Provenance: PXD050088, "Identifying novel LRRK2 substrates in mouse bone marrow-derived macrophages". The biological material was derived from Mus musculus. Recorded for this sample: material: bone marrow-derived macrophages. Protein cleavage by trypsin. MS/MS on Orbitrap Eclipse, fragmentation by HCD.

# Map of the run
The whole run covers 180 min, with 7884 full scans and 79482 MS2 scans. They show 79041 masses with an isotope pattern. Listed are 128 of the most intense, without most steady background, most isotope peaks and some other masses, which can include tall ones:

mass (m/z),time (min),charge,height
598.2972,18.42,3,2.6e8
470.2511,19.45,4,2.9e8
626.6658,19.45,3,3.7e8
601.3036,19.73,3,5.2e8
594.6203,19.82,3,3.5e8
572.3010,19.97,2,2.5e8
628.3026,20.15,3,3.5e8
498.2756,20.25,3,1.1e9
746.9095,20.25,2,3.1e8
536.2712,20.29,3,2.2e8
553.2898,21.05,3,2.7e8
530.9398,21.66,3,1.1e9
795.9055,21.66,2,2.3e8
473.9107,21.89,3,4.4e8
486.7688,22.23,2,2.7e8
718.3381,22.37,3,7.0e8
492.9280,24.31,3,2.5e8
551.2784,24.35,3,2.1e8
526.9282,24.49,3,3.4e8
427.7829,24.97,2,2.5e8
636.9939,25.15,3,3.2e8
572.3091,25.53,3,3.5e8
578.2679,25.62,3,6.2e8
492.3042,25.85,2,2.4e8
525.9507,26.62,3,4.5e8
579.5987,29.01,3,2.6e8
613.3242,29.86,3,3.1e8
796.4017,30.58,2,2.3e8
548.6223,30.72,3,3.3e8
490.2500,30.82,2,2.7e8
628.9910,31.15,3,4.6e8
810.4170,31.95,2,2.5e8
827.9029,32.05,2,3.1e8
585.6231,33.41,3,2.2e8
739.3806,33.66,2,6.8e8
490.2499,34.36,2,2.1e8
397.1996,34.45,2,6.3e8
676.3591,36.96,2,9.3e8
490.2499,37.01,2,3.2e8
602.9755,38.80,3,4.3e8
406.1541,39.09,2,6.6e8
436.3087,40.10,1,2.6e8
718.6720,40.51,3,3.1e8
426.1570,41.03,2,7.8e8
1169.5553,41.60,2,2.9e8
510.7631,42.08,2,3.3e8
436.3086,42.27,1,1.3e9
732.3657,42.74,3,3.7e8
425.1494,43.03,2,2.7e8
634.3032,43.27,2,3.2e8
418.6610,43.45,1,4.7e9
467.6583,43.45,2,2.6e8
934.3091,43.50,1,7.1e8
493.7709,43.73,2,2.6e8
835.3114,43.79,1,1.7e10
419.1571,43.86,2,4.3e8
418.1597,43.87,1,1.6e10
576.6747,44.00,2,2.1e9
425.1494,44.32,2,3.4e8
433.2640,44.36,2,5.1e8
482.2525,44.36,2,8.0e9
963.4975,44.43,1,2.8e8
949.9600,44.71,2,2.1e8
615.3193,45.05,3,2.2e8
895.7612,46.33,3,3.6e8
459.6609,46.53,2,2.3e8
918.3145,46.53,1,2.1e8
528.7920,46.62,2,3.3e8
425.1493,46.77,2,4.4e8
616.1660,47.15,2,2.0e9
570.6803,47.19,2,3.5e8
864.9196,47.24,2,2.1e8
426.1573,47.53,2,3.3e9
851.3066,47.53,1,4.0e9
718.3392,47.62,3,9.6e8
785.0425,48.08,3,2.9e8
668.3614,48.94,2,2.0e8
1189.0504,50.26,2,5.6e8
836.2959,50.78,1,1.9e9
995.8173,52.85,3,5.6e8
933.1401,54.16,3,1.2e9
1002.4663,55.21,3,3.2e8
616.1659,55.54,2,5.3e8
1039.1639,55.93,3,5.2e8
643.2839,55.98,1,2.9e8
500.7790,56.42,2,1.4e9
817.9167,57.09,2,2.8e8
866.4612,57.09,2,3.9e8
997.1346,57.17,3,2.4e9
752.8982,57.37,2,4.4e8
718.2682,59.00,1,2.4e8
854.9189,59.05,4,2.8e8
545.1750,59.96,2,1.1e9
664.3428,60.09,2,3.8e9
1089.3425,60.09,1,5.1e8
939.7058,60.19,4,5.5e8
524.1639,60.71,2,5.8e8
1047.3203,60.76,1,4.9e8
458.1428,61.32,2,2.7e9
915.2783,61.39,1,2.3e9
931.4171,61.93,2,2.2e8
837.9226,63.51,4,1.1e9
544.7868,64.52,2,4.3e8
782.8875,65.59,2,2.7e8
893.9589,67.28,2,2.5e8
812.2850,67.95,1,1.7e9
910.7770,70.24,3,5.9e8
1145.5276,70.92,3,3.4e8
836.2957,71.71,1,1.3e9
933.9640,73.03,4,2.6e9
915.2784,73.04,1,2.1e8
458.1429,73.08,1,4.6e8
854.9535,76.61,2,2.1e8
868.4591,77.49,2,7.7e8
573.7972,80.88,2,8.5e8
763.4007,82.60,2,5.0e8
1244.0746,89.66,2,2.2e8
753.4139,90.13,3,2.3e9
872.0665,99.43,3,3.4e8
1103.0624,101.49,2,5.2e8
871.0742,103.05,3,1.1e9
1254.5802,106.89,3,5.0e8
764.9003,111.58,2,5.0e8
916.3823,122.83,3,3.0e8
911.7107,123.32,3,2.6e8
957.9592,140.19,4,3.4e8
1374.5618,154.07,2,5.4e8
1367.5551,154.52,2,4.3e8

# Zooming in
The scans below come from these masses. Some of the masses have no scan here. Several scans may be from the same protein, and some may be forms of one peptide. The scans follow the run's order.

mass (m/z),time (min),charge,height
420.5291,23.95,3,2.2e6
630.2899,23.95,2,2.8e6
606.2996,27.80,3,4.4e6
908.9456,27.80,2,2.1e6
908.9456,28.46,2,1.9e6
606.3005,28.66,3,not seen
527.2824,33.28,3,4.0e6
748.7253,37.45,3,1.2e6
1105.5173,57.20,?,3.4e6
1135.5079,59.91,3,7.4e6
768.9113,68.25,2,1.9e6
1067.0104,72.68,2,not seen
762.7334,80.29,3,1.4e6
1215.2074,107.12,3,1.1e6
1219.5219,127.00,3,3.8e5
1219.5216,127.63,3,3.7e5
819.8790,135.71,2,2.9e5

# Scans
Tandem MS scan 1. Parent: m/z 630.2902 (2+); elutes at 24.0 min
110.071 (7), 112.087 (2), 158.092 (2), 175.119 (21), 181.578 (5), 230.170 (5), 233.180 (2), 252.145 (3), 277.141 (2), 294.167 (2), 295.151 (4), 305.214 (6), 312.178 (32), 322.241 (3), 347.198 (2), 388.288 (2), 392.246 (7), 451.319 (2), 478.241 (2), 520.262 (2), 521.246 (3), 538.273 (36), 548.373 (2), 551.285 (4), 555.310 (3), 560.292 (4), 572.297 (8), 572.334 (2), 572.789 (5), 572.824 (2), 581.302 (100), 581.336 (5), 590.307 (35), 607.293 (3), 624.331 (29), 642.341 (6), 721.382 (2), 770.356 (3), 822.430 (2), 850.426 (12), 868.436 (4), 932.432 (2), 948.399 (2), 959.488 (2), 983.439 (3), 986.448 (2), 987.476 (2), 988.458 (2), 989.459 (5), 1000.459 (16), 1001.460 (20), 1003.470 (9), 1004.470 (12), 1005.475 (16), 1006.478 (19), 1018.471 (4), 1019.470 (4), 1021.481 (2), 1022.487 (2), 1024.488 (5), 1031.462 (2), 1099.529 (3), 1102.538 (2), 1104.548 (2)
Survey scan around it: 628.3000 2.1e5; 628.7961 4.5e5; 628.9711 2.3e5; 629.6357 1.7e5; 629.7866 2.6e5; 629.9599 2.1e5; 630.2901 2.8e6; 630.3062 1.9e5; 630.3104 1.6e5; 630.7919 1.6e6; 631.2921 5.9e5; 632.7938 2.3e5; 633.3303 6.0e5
Proposed peptide: (tmtpro)-SYS(ph)PEHR, probability 99%
Protein: Elongin-A (Eloa, Q8CB77)
Identified fragments: 110.07 imm. H, 112.09 imm. R-NH3, 158.09 y1-NH3, 175.12 y1, 294.17 y2-H2O, 295.15 y2-NH3, 305.21 intact tag, 312.18 y2, 392.25 b1, 520.26 y4-H2O, 521.25 y4-NH3, 538.27 y4, 555.31 b2, 581.30 parent-H3PO4^2, 607.29 y5-H3PO4, 624.33 b3-H3PO4, 721.38 b4-H3PO4, 770.36 y6-H3PO4, 850.43 b5-H3PO4, 948.40 b5, 987.48 b6-H3PO4

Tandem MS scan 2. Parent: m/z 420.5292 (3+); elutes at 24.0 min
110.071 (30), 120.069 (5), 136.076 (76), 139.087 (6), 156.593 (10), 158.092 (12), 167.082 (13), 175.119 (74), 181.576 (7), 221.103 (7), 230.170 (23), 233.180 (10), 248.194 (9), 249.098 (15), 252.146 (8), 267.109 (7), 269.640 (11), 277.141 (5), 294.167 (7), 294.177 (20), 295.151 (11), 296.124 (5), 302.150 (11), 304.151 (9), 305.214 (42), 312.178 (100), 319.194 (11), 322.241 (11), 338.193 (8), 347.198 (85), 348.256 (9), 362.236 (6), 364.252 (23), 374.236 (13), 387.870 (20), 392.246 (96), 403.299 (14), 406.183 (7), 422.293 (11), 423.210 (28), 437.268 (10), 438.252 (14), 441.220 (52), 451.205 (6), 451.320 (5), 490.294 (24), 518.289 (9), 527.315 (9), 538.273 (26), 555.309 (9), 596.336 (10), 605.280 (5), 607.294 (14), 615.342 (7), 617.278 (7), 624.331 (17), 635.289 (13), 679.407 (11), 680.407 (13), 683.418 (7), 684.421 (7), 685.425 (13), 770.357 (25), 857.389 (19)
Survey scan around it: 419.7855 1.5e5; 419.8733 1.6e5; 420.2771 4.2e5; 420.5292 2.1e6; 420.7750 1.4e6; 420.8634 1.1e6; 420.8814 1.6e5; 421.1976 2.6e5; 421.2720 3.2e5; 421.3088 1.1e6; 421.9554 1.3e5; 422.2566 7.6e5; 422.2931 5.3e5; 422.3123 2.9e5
Same neutral mass as scan 1, at another charge and at about the same time. Recurring here: scan 1's b1, b2, y1, y2 and y4.
Proposed peptide: (tmtpro)-SYS(ph)PEHR, probability 99%
Protein: Elongin-A (Eloa, Q8CB77)
Identified fragments: 110.07 imm. H, 136.08 imm. Y, 156.59 y2^2, 158.09 y1-NH3, 175.12 y1, 249.10 internal EH-H2O, 267.11 internal EH, 269.64 y4^2, 294.17 y2-H2O, 295.15 y2-NH3, 304.15 y5-H3PO4^2, 305.21 intact tag, 312.18 y2, 364.25 a1, 387.87 parent-H3PO4^3, 392.25 b1, 423.21 y3-H2O, 441.22 y3, 527.32 a2, 538.27 y4, 555.31 b2, 607.29 y5-H3PO4, 624.33 b3-H3PO4, 770.36 y6-H3PO4

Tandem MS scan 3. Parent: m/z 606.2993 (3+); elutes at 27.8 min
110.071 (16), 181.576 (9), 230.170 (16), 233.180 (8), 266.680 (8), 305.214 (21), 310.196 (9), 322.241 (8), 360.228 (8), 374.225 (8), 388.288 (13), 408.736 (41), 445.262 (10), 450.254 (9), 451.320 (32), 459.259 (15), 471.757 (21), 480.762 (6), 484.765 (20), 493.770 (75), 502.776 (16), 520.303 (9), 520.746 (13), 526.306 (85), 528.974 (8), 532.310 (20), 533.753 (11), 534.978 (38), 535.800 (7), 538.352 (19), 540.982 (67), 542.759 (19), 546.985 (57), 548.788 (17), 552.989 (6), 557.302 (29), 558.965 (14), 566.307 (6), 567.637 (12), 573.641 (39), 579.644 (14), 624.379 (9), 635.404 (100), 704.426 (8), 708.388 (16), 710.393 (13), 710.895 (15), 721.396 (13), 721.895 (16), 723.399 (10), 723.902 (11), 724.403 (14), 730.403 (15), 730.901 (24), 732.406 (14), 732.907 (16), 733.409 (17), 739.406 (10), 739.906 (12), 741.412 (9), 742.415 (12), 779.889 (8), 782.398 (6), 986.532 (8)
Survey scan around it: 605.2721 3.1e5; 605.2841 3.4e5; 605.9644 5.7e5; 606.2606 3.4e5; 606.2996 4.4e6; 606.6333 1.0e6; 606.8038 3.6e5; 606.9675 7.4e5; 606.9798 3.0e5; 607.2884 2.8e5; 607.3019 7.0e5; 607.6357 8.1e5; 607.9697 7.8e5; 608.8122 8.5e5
Proposed peptide: (tmtpro)-ARSQS(ph)TS(ph)PSK(tmtpro), probability 95%
Protein: Splicing factor, suppressor of white-apricot homolog (Sfswap, Q3USH5)
Identified fragments: 266.68 b2^2, 305.21 intact tag, 310.20 b3^2, 374.23 b4^2, 408.74 b5-H3PO4^2, 451.32 y1, 459.26 b6-H3PO4^2, 538.35 y2, 542.76 b7-H3PO4^2, 573.64 parent-H3PO4^3, 635.40 y3, 704.43 y4-H3PO4

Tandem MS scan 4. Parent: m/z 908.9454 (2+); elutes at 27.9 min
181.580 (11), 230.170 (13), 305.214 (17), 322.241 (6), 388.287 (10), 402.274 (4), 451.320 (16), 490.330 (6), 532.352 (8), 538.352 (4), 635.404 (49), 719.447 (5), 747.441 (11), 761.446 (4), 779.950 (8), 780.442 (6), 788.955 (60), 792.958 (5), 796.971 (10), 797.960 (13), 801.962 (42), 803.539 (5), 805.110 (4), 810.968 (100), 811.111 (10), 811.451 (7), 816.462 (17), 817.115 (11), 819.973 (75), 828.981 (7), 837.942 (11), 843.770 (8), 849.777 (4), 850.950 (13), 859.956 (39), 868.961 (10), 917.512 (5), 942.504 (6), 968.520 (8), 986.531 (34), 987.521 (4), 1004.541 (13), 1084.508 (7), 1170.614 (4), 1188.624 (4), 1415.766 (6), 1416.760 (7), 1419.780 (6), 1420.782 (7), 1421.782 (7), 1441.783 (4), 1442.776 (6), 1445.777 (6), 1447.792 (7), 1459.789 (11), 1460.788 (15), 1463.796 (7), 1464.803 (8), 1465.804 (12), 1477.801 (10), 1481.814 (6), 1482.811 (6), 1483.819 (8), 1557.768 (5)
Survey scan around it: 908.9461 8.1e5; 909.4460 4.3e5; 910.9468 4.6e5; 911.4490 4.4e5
The same neutral mass as scan 3, at another charge and at about the same time. Recurring here: scan 3's y1, y2 and y3.
Proposed peptide: (tmtpro)-ARSQS(ph)TS(ph)PSK(tmtpro), probability 70% / (tmtpro)-ARSQST(ph)S(ph)PSK(tmtpro), probability 25%
Protein: Splicing factor, suppressor of white-apricot homolog (Sfswap, Q3USH5)
Identified fragments (best match): 305.21 intact tag, 451.32 y1, 532.35 b2, 538.35 y2, 635.40 y3, 719.45 a4, 747.44 b4, 816.46 b5-H3PO4, 859.96 parent-H3PO4^2, 917.51 b6-H3PO4, 1084.51 b7-H3PO4

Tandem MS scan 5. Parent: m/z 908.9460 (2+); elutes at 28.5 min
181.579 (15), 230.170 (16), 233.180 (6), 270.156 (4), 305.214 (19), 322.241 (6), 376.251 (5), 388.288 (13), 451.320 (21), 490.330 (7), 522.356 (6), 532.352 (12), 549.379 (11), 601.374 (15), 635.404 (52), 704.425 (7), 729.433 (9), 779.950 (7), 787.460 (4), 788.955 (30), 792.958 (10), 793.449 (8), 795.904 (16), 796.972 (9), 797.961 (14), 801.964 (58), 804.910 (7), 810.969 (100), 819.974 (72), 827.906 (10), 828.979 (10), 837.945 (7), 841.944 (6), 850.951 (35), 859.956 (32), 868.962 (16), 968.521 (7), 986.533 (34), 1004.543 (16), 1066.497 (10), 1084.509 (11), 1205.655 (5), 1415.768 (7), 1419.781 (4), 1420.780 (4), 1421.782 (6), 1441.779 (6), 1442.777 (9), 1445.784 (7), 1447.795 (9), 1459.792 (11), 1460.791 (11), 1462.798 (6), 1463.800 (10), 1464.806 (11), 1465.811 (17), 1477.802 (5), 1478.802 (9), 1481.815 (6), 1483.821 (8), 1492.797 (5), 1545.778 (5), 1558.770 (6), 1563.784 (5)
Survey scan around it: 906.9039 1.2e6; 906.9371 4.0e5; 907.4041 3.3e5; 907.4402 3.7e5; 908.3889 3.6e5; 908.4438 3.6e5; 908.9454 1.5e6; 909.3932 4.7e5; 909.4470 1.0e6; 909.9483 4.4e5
Proposed peptide: (tmtpro)-ARS(ph)QSTS(ph)PSK(tmtpro), probability 70% / (tmtpro)-ARSQST(ph)S(ph)PSK(tmtpro), probability 10% / (tmtpro)-ARSQS(ph)TS(ph)PSK(tmtpro), probability 10%
Protein: Splicing factor, suppressor of white-apricot homolog (Sfswap, Q3USH5)
Identified fragments (best match): 305.21 intact tag, 376.25 b1, 451.32 y1, 532.35 b2, 601.37 b3-H3PO4, 635.40 y3, 704.43 y4-H3PO4, 729.43 b4-H3PO4, 859.96 parent-H3PO4^2, 1084.51 b7-H3PO4

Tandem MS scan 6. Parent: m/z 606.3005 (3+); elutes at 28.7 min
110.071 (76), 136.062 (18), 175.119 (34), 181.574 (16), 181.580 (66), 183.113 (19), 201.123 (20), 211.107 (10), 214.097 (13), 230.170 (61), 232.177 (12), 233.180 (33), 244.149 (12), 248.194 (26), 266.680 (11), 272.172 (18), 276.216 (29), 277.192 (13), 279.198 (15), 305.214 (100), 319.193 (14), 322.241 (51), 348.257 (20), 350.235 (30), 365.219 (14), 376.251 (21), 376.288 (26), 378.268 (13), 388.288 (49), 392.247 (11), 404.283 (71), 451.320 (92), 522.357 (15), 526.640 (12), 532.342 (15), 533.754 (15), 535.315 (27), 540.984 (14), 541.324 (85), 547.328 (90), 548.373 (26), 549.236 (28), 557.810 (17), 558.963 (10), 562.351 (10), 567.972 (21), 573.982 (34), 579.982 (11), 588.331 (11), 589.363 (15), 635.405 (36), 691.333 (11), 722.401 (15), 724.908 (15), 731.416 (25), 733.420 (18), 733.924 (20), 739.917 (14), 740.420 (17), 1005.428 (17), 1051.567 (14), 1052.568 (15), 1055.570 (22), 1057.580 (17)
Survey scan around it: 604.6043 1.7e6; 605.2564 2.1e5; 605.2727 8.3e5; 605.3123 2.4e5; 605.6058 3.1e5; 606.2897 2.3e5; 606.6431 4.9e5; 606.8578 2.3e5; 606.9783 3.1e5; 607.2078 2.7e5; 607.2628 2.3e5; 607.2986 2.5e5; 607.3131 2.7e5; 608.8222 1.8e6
Proposed peptide: (tmtpro)-ARS(ph)QSTS(ph)PSK(tmtpro), probability 50% / (tmtpro)-ARSQS(ph)TS(ph)PSK(tmtpro), probability 15% / (tmtpro)-ARS(ph)QS(ph)TSPSK(tmtpro), probability 10% / (tmtpro)-ARSQST(ph)S(ph)PSK(tmtpro), probability 10% / other, probability 15%
Protein: Splicing factor, suppressor of white-apricot homolog (Sfswap, Q3USH5), if the peptide is right
Identified fragments (best match): 266.68 b2^2, 305.21 intact tag, 348.26 a1, 365.22 b4-H3PO4^2, 376.25 b1, 451.32 y1, 635.41 y3

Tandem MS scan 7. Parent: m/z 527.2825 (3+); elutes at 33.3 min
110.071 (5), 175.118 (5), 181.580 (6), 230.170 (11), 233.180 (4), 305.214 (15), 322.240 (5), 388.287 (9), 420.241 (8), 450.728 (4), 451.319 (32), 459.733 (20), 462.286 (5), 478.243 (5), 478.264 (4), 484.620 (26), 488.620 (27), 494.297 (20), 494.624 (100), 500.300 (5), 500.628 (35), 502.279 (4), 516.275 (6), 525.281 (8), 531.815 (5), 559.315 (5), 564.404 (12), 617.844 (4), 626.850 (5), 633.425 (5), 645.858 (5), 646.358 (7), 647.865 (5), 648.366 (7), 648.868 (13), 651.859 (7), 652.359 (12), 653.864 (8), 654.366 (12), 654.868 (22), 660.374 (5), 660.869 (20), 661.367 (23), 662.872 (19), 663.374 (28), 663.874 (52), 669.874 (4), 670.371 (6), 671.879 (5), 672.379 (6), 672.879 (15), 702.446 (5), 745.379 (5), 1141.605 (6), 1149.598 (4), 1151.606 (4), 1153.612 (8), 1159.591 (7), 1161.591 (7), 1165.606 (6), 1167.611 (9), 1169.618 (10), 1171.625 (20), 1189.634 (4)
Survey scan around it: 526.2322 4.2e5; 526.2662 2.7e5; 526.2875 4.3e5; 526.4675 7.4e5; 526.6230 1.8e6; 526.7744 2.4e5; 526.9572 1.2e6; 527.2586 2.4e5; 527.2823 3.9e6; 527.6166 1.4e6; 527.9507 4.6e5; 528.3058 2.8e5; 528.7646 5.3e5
Proposed peptide: (tmtpro)-DREGSS(ph)LK(tmtpro), probability 80% / (tmtpro)-DREGS(ph)SLK(tmtpro), probability 15%
Protein: Elongin-A (Eloa, Q8CB77)
Identified fragments (best match): 305.21 intact tag, 420.24 b1, 451.32 y1, 459.73 b6-H3PO4^2, 494.62 parent-H3PO4^3, 516.28 b7-H3PO4^2, 531.82 y7-H3PO4^2, 559.32 b2-NH3, 564.40 y2, 633.43 y3-H3PO4, 745.38 b4-NH3

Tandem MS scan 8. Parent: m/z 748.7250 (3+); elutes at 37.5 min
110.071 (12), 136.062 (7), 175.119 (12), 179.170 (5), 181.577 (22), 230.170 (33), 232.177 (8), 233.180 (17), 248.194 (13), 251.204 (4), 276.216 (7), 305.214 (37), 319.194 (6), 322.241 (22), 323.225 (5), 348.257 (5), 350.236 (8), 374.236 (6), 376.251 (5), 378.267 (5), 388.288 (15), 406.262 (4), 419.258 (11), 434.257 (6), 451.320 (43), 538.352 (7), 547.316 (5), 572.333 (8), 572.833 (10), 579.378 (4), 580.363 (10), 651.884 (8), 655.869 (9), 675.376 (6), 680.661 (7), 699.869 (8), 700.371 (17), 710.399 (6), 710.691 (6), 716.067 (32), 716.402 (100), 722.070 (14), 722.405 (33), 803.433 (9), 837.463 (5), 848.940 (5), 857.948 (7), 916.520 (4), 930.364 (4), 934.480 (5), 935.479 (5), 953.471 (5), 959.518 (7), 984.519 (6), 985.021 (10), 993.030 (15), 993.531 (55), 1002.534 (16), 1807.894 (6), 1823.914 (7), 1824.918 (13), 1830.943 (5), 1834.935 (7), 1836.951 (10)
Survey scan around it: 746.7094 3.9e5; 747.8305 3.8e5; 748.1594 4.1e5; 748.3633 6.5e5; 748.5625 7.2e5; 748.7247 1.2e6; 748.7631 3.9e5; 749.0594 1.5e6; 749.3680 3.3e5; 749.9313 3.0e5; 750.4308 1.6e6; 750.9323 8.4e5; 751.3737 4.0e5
Proposed peptide: (tmtpro)-NQQQIARPS(ph)QEEK(tmtpro), probability 99%
Protein: Nuclear receptor corepressor 1 (Ncor1, E9Q8K6)
Identified fragments: 305.21 intact tag, 419.26 b1, 451.32 y1, 547.32 b2, 572.33 b7^2, 572.83 b7^2 M+1, 580.36 y2, 675.38 b3, 716.07 parent-H3PO4^3, 803.43 b4, 837.46 y4, 916.52 b5, 1807.89 y12-H2O

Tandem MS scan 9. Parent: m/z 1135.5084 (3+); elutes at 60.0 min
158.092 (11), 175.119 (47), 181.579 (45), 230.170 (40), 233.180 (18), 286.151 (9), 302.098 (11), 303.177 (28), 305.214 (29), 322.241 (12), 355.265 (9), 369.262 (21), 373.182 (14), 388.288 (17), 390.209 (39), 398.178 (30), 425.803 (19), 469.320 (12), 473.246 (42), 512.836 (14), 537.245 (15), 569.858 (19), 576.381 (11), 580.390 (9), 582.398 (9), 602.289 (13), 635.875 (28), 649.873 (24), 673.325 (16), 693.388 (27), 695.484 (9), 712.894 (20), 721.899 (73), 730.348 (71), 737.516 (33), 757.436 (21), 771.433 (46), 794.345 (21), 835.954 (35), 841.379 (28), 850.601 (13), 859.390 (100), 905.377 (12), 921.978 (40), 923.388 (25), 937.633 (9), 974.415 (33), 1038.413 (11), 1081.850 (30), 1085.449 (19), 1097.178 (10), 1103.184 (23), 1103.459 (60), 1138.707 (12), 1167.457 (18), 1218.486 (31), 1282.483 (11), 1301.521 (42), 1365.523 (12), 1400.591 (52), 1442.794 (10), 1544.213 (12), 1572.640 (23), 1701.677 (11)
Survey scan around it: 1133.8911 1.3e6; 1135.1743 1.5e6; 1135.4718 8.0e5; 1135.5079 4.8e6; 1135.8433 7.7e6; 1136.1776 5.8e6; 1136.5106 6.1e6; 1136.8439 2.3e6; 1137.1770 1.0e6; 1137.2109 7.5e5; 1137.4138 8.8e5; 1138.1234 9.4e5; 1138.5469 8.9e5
Proposed peptide: (tmtpro)-K(tmtpro)LSSNC(cam)SGVEGDVT(ph)DEDEGAEM(ox)SQR, probability 99%
Protein: Inactive phospholipase C-like protein 2 (Plcl2, Q8K394)
Identified fragments: 158.09 y1-NH3, 175.12 y1, 286.15 y2-NH3, 302.10 internal EGD, 303.18 y2, 305.21 intact tag, 369.26 b1^2, 373.18 y3-NH3, 390.21 y3, 425.80 b2^2, 469.32 b3^2, 473.25 y4-CH4SO, 512.84 b4^2, 537.25 y4, 569.86 b5^2, 602.29 y5-CH4SO, 649.87 b6^2, 673.33 y6-CH4SO, 693.39 b7^2, 712.89 b8-H2O^2, 721.90 b8^2, 730.35 y7-CH4SO, 737.52 b1, 771.43 b9^2, 794.35 y7, 835.95 b10^2, 850.60 b2, 859.39 y8-CH4SO, 905.38 y8-H2O, 921.98 b12^2, 923.39 y8, 937.63 b3, 974.42 y9-CH4SO, 1038.41 y9, 1103.46 y10-CH4SO, 1138.71 b5, 1167.46 y10, 1218.49 y11-CH4SO, 1282.48 y11, 1365.52 y12-H3PO4, 1442.79 b8

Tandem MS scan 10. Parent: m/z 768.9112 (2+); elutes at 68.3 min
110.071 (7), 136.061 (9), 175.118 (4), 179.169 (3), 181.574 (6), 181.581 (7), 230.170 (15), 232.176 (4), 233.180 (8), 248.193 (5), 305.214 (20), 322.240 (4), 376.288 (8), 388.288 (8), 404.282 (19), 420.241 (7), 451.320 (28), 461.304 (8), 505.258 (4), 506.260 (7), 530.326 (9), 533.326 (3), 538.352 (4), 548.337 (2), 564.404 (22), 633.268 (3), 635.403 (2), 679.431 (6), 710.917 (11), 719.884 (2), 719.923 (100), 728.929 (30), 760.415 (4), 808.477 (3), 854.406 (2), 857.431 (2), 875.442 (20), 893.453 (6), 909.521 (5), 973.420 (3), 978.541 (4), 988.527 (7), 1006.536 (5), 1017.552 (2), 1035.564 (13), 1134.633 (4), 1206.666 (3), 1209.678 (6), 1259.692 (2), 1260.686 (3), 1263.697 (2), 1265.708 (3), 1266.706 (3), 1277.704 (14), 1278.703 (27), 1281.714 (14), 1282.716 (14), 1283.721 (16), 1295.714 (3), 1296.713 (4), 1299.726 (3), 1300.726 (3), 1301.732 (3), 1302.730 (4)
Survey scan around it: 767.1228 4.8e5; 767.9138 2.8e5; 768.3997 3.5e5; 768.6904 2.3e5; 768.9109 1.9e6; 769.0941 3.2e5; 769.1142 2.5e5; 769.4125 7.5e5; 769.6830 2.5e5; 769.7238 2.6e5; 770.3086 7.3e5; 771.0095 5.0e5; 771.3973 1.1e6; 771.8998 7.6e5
Proposed peptide: (tmtpro)-VGS(ph)LEESK(tmtpro), probability 30% / other, probability 70%
Protein: non-specific serine/threonine protein kinase (Gm5157, A0A087WRH8), if the peptide is right
Identified fragments: 305.21 intact tag, 376.29 a1, 404.28 b1, 451.32 y1, 461.30 b2, 530.33 b3-H3PO4, 538.35 y2, 719.92 parent-H3PO4^2, 909.52 y5, 978.54 y6-H3PO4, 988.53 b7-H3PO4, 1035.56 y7-H3PO4

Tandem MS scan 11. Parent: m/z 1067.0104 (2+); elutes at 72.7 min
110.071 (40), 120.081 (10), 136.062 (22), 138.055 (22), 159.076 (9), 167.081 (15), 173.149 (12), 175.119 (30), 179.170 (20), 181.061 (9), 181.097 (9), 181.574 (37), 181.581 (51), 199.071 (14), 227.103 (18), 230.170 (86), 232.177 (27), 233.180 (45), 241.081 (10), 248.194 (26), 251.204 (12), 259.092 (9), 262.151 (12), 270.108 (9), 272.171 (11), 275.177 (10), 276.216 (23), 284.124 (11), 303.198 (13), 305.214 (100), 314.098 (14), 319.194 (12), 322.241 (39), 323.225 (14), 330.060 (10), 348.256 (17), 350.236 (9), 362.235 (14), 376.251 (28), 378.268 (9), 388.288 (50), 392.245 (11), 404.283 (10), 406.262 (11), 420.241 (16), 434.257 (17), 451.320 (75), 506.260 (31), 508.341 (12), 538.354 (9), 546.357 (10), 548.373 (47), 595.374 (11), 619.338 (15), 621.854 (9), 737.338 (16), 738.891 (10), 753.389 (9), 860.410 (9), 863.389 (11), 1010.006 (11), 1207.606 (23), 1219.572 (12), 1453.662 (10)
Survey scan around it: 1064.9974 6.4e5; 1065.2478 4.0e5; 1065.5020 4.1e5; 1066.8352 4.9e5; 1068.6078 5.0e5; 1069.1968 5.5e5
Proposed peptide: no reliable match

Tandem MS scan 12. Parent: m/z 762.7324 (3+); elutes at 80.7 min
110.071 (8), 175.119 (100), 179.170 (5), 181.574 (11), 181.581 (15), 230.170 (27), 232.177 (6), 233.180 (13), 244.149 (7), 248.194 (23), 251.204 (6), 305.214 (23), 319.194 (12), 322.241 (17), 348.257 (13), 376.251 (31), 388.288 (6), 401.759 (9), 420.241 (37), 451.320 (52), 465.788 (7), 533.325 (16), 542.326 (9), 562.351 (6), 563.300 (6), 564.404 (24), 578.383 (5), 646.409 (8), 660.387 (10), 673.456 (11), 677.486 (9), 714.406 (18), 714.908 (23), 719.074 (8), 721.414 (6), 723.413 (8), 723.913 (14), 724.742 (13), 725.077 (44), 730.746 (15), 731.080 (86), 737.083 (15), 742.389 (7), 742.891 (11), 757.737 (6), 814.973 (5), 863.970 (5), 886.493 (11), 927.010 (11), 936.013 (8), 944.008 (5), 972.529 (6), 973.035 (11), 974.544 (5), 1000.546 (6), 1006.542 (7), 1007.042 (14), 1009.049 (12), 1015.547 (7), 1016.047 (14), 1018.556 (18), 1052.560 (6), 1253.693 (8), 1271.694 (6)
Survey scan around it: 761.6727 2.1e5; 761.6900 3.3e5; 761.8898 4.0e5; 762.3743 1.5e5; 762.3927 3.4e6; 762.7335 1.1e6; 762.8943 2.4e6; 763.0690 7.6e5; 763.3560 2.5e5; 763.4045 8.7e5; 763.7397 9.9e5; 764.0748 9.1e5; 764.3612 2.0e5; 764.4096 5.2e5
Proposed peptide: no peptide assigned

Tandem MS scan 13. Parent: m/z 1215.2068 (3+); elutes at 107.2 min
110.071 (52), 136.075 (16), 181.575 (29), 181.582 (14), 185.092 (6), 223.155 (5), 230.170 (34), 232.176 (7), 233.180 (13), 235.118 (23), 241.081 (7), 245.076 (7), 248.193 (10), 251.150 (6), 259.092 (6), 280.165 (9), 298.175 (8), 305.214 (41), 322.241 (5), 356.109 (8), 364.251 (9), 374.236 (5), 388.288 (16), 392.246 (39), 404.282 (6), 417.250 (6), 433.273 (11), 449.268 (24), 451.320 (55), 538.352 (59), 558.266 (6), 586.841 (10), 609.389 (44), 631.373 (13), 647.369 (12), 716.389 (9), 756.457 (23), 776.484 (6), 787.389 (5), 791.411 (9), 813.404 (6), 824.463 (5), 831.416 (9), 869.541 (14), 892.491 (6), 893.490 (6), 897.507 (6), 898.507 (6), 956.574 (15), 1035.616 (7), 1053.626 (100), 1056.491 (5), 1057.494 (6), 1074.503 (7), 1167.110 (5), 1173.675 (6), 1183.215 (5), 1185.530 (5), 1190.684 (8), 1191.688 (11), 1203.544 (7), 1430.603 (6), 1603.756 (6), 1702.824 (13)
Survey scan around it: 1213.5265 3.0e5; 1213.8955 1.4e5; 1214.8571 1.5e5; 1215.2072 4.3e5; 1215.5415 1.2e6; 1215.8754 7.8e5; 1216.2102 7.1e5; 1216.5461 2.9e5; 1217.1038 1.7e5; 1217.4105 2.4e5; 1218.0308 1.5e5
Proposed peptide: (tmtpro)-SGPTS(ph)DNEEEDDEEDGSYLHPSLFASK(tmtpro), probability 95%
Protein: Splicing factor, suppressor of white-apricot homolog (Sfswap, Q3USH5)
Identified fragments: 110.07 imm. H, 136.08 imm. Y, 185.09 internal PS, 223.16 internal LH-CO, 235.12 internal HP, 241.08 internal EE-H2O, 245.08 internal ED, 251.15 internal LH, 259.09 internal EE, 280.17 internal PSL-H2O, 298.18 internal PSL, 305.21 intact tag, 364.25 a1, 392.25 b1, 449.27 b2, 451.32 y1, 538.35 y2, 586.84 y8-H2O^2, 609.39 y3, 647.37 b4, 716.39 b5-H3PO4, 756.46 y4, 831.42 b6-H3PO4, 869.54 y5, 956.57 y6, 1035.62 y7-H2O, 1053.63 y7, 1074.50 b8-H3PO4, 1190.68 y8, 1191.69 y8 M+1, 1203.54 b9-H3PO4

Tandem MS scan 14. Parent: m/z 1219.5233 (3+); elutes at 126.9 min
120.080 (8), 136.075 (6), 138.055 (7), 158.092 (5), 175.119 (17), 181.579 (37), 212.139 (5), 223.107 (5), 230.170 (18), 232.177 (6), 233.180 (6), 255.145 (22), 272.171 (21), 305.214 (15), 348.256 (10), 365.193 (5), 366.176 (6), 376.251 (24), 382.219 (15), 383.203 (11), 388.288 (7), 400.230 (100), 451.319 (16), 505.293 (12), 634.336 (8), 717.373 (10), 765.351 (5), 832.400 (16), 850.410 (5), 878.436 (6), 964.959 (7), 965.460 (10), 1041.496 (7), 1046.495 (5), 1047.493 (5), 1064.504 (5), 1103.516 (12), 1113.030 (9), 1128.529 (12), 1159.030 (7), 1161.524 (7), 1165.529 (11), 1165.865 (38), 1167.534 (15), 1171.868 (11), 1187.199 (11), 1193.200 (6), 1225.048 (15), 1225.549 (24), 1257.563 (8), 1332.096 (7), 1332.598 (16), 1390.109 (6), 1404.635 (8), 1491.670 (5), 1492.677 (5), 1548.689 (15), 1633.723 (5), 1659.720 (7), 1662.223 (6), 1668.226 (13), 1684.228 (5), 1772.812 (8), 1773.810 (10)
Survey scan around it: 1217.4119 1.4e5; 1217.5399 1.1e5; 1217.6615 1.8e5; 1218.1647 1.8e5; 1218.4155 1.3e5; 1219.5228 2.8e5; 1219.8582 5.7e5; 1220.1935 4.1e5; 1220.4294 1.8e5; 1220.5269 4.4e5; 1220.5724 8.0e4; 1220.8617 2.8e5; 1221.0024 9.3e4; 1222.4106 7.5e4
Proposed peptide: (tmtpro)-AEET(ph)DVDDEFERPTM(ox)SFESYLSYDQPR, probability 45% / (tmtpro)-AEETDVDDEFERPT(ph)M(ox)SFESYLSYDQPR, probability 45% / (tmtpro)-AEETDVDDEFERPTM(ox)S(ph)FESYLSYDQPR, probability 5%
Protein: Elongin-A (Eloa, Q8CB77)
Identified fragments (best match): 120.08 imm. F, 136.08 imm. Y, 158.09 y1-NH3, 175.12 y1, 255.15 y2-NH3, 272.17 y2, 305.21 intact tag, 348.26 a1, 376.25 b1, 382.22 y3-H2O, 383.20 y3-NH3, 400.23 y3, 505.29 b2, 634.34 b3, 717.37 b4-H3PO4, 765.35 y6, 832.40 b5-H3PO4, 878.44 y7, 1041.50 y8, 1046.50 b7-H3PO4, 1047.49 b7-H3PO4 M+1, 1128.53 y9, 1161.52 b8-H3PO4, 1257.56 y10, 1404.64 y11, 1491.67 y12, 1492.68 y12 M+1, 1772.81 y15-CH4SO, 1773.81 y15-CH4SO M+1

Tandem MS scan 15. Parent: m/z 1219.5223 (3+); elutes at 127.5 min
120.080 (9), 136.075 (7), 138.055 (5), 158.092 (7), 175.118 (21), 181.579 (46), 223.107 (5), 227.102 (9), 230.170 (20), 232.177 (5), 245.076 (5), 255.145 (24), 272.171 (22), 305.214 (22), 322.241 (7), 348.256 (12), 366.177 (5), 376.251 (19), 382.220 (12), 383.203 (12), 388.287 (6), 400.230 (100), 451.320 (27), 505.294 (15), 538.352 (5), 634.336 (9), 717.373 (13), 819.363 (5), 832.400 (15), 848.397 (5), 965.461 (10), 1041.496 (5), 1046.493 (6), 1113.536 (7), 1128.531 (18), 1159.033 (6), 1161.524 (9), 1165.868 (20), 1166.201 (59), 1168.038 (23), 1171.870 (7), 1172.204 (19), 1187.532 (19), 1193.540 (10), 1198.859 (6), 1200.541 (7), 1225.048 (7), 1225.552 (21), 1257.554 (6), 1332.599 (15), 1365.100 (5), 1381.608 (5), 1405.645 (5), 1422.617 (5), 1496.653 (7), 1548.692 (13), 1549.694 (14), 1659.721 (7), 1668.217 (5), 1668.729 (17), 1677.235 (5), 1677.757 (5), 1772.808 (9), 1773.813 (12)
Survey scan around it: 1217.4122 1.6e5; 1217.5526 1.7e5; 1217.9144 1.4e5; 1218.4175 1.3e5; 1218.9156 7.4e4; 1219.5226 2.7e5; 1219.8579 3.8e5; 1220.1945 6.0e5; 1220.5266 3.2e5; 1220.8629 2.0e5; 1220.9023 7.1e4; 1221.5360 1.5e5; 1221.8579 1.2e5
Proposed peptide: (tmtpro)-AEET(ph)DVDDEFERPTM(ox)SFESYLSYDQPR, probability 99%
Protein: Elongin-A (Eloa, Q8CB77)
Identified fragments: 120.08 imm. F, 136.08 imm. Y, 158.09 y1-NH3, 175.12 y1, 255.15 y2-NH3, 272.17 y2, 305.21 intact tag, 348.26 a1, 376.25 b1, 382.22 y3-H2O, 383.20 y3-NH3, 400.23 y3, 505.29 b2, 634.34 b3, 717.37 b4-H3PO4, 832.40 b5-H3PO4, 1041.50 y8, 1046.49 b7-H3PO4, 1128.53 y9, 1161.52 b8-H3PO4, 1772.81 y15-CH4SO, 1773.81 y15-CH4SO M+1

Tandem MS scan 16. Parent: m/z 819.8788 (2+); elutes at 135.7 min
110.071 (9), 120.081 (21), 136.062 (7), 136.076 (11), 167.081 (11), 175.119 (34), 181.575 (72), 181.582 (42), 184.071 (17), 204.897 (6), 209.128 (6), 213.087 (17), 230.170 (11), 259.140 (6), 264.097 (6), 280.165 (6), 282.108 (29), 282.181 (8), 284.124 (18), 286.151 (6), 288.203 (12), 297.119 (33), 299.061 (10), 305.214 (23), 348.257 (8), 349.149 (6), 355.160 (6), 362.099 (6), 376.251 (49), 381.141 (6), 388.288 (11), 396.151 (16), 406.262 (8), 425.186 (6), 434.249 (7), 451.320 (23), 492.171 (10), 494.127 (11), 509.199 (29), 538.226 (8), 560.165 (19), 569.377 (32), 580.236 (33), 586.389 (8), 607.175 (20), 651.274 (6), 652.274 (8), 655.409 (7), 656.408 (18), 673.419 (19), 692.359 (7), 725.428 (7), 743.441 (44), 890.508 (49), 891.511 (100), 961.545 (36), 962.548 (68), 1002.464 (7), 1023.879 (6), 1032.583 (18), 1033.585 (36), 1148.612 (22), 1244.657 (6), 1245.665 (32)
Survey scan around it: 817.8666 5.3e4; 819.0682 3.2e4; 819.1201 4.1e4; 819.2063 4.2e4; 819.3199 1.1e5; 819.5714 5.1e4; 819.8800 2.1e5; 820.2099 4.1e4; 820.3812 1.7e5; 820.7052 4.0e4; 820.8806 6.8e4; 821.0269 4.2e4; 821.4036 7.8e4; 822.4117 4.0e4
Proposed peptide: (ac)-ANS(ph)PDAAFSSPALLR, probability 99%
Protein: Phosphorylase b kinase regulatory subunit beta (Phkb, Q7TSH2)
Identified fragments: 120.08 imm. F, 175.12 y1, 282.18 internal PAL, 284.12 internal PDA, 288.20 y2, 297.12 b3-H3PO4, 355.16 internal PDAA, 494.13 internal NS(ph)PD, 509.20 b5-H3PO4, 569.38 y5, 580.24 b6-H3PO4, 607.18 b5, 651.27 b7-H3PO4, 656.41 y6, 725.43 y7-H2O, 743.44 y7, 890.51 y8, 961.55 y9, 1032.58 y10, 1244.66 y12

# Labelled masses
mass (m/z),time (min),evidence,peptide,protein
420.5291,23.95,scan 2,(tmtpro)-SYS(ph)PEHR,Eloa
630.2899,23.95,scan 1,(tmtpro)-SYS(ph)PEHR,Eloa
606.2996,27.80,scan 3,(tmtpro)-ARSQS(ph)TS(ph)PSK(tmtpro),Sfswap
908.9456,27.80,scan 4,(tmtpro)-ARSQS(ph)TS(ph)PSK(tmtpro) (site uncertain),Sfswap
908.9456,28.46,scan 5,(tmtpro)-ARS(ph)QSTS(ph)PSK(tmtpro) (site uncertain),Sfswap
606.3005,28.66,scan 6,(tmtpro)-ARS(ph)QSTS(ph)PSK(tmtpro) (only a guess),"Sfswap, if the peptide is right"
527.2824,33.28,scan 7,(tmtpro)-DREGSS(ph)LK(tmtpro) (site uncertain),Eloa
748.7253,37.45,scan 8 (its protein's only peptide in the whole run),(tmtpro)-NQQQIARPS(ph)QEEK(tmtpro),Ncor1 (rests on one peptide)
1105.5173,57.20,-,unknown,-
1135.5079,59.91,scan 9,(tmtpro)-K(tmtpro)LSSNC(cam)SGVEGDVT(ph)DEDEGAEM(ox)SQR,Plcl2
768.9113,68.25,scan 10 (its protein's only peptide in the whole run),(tmtpro)-VGS(ph)LEESK(tmtpro) (only a guess),"non-specific serine/threonine protein kinase (A0A087WRH8), if the peptide is right (rests on one peptide)"
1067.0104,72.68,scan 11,unknown,-
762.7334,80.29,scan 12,unknown,-
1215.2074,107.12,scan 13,(tmtpro)-SGPTS(ph)DNEEEDDEEDGSYLHPSLFASK(tmtpro),Sfswap
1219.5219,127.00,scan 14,(tmtpro)-AEET(ph)DVDDEFERPTM(ox)SFESYLSYDQPR (site uncertain),Eloa
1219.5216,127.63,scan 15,(tmtpro)-AEET(ph)DVDDEFERPTM(ox)SFESYLSYDQPR,Eloa
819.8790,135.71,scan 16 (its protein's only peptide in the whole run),(ac)-ANS(ph)PDAAFSSPALLR,Phkb (rests on one peptide)

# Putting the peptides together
- Scans 1, 2, 7, 14 and 15: 3 peptides of Elongin-A (Eloa, Q8CB77). These scans cover residues 123-129, 298-305 and 387-413 of its 773 residues.
- Scans 3, 4, 5 and 13: 2 peptides of Splicing factor, suppressor of white-apricot homolog (Sfswap, Q3USH5). These scans cover residues 279-305 and 861-870 of its 945 residues. Scan 6 may belong here too.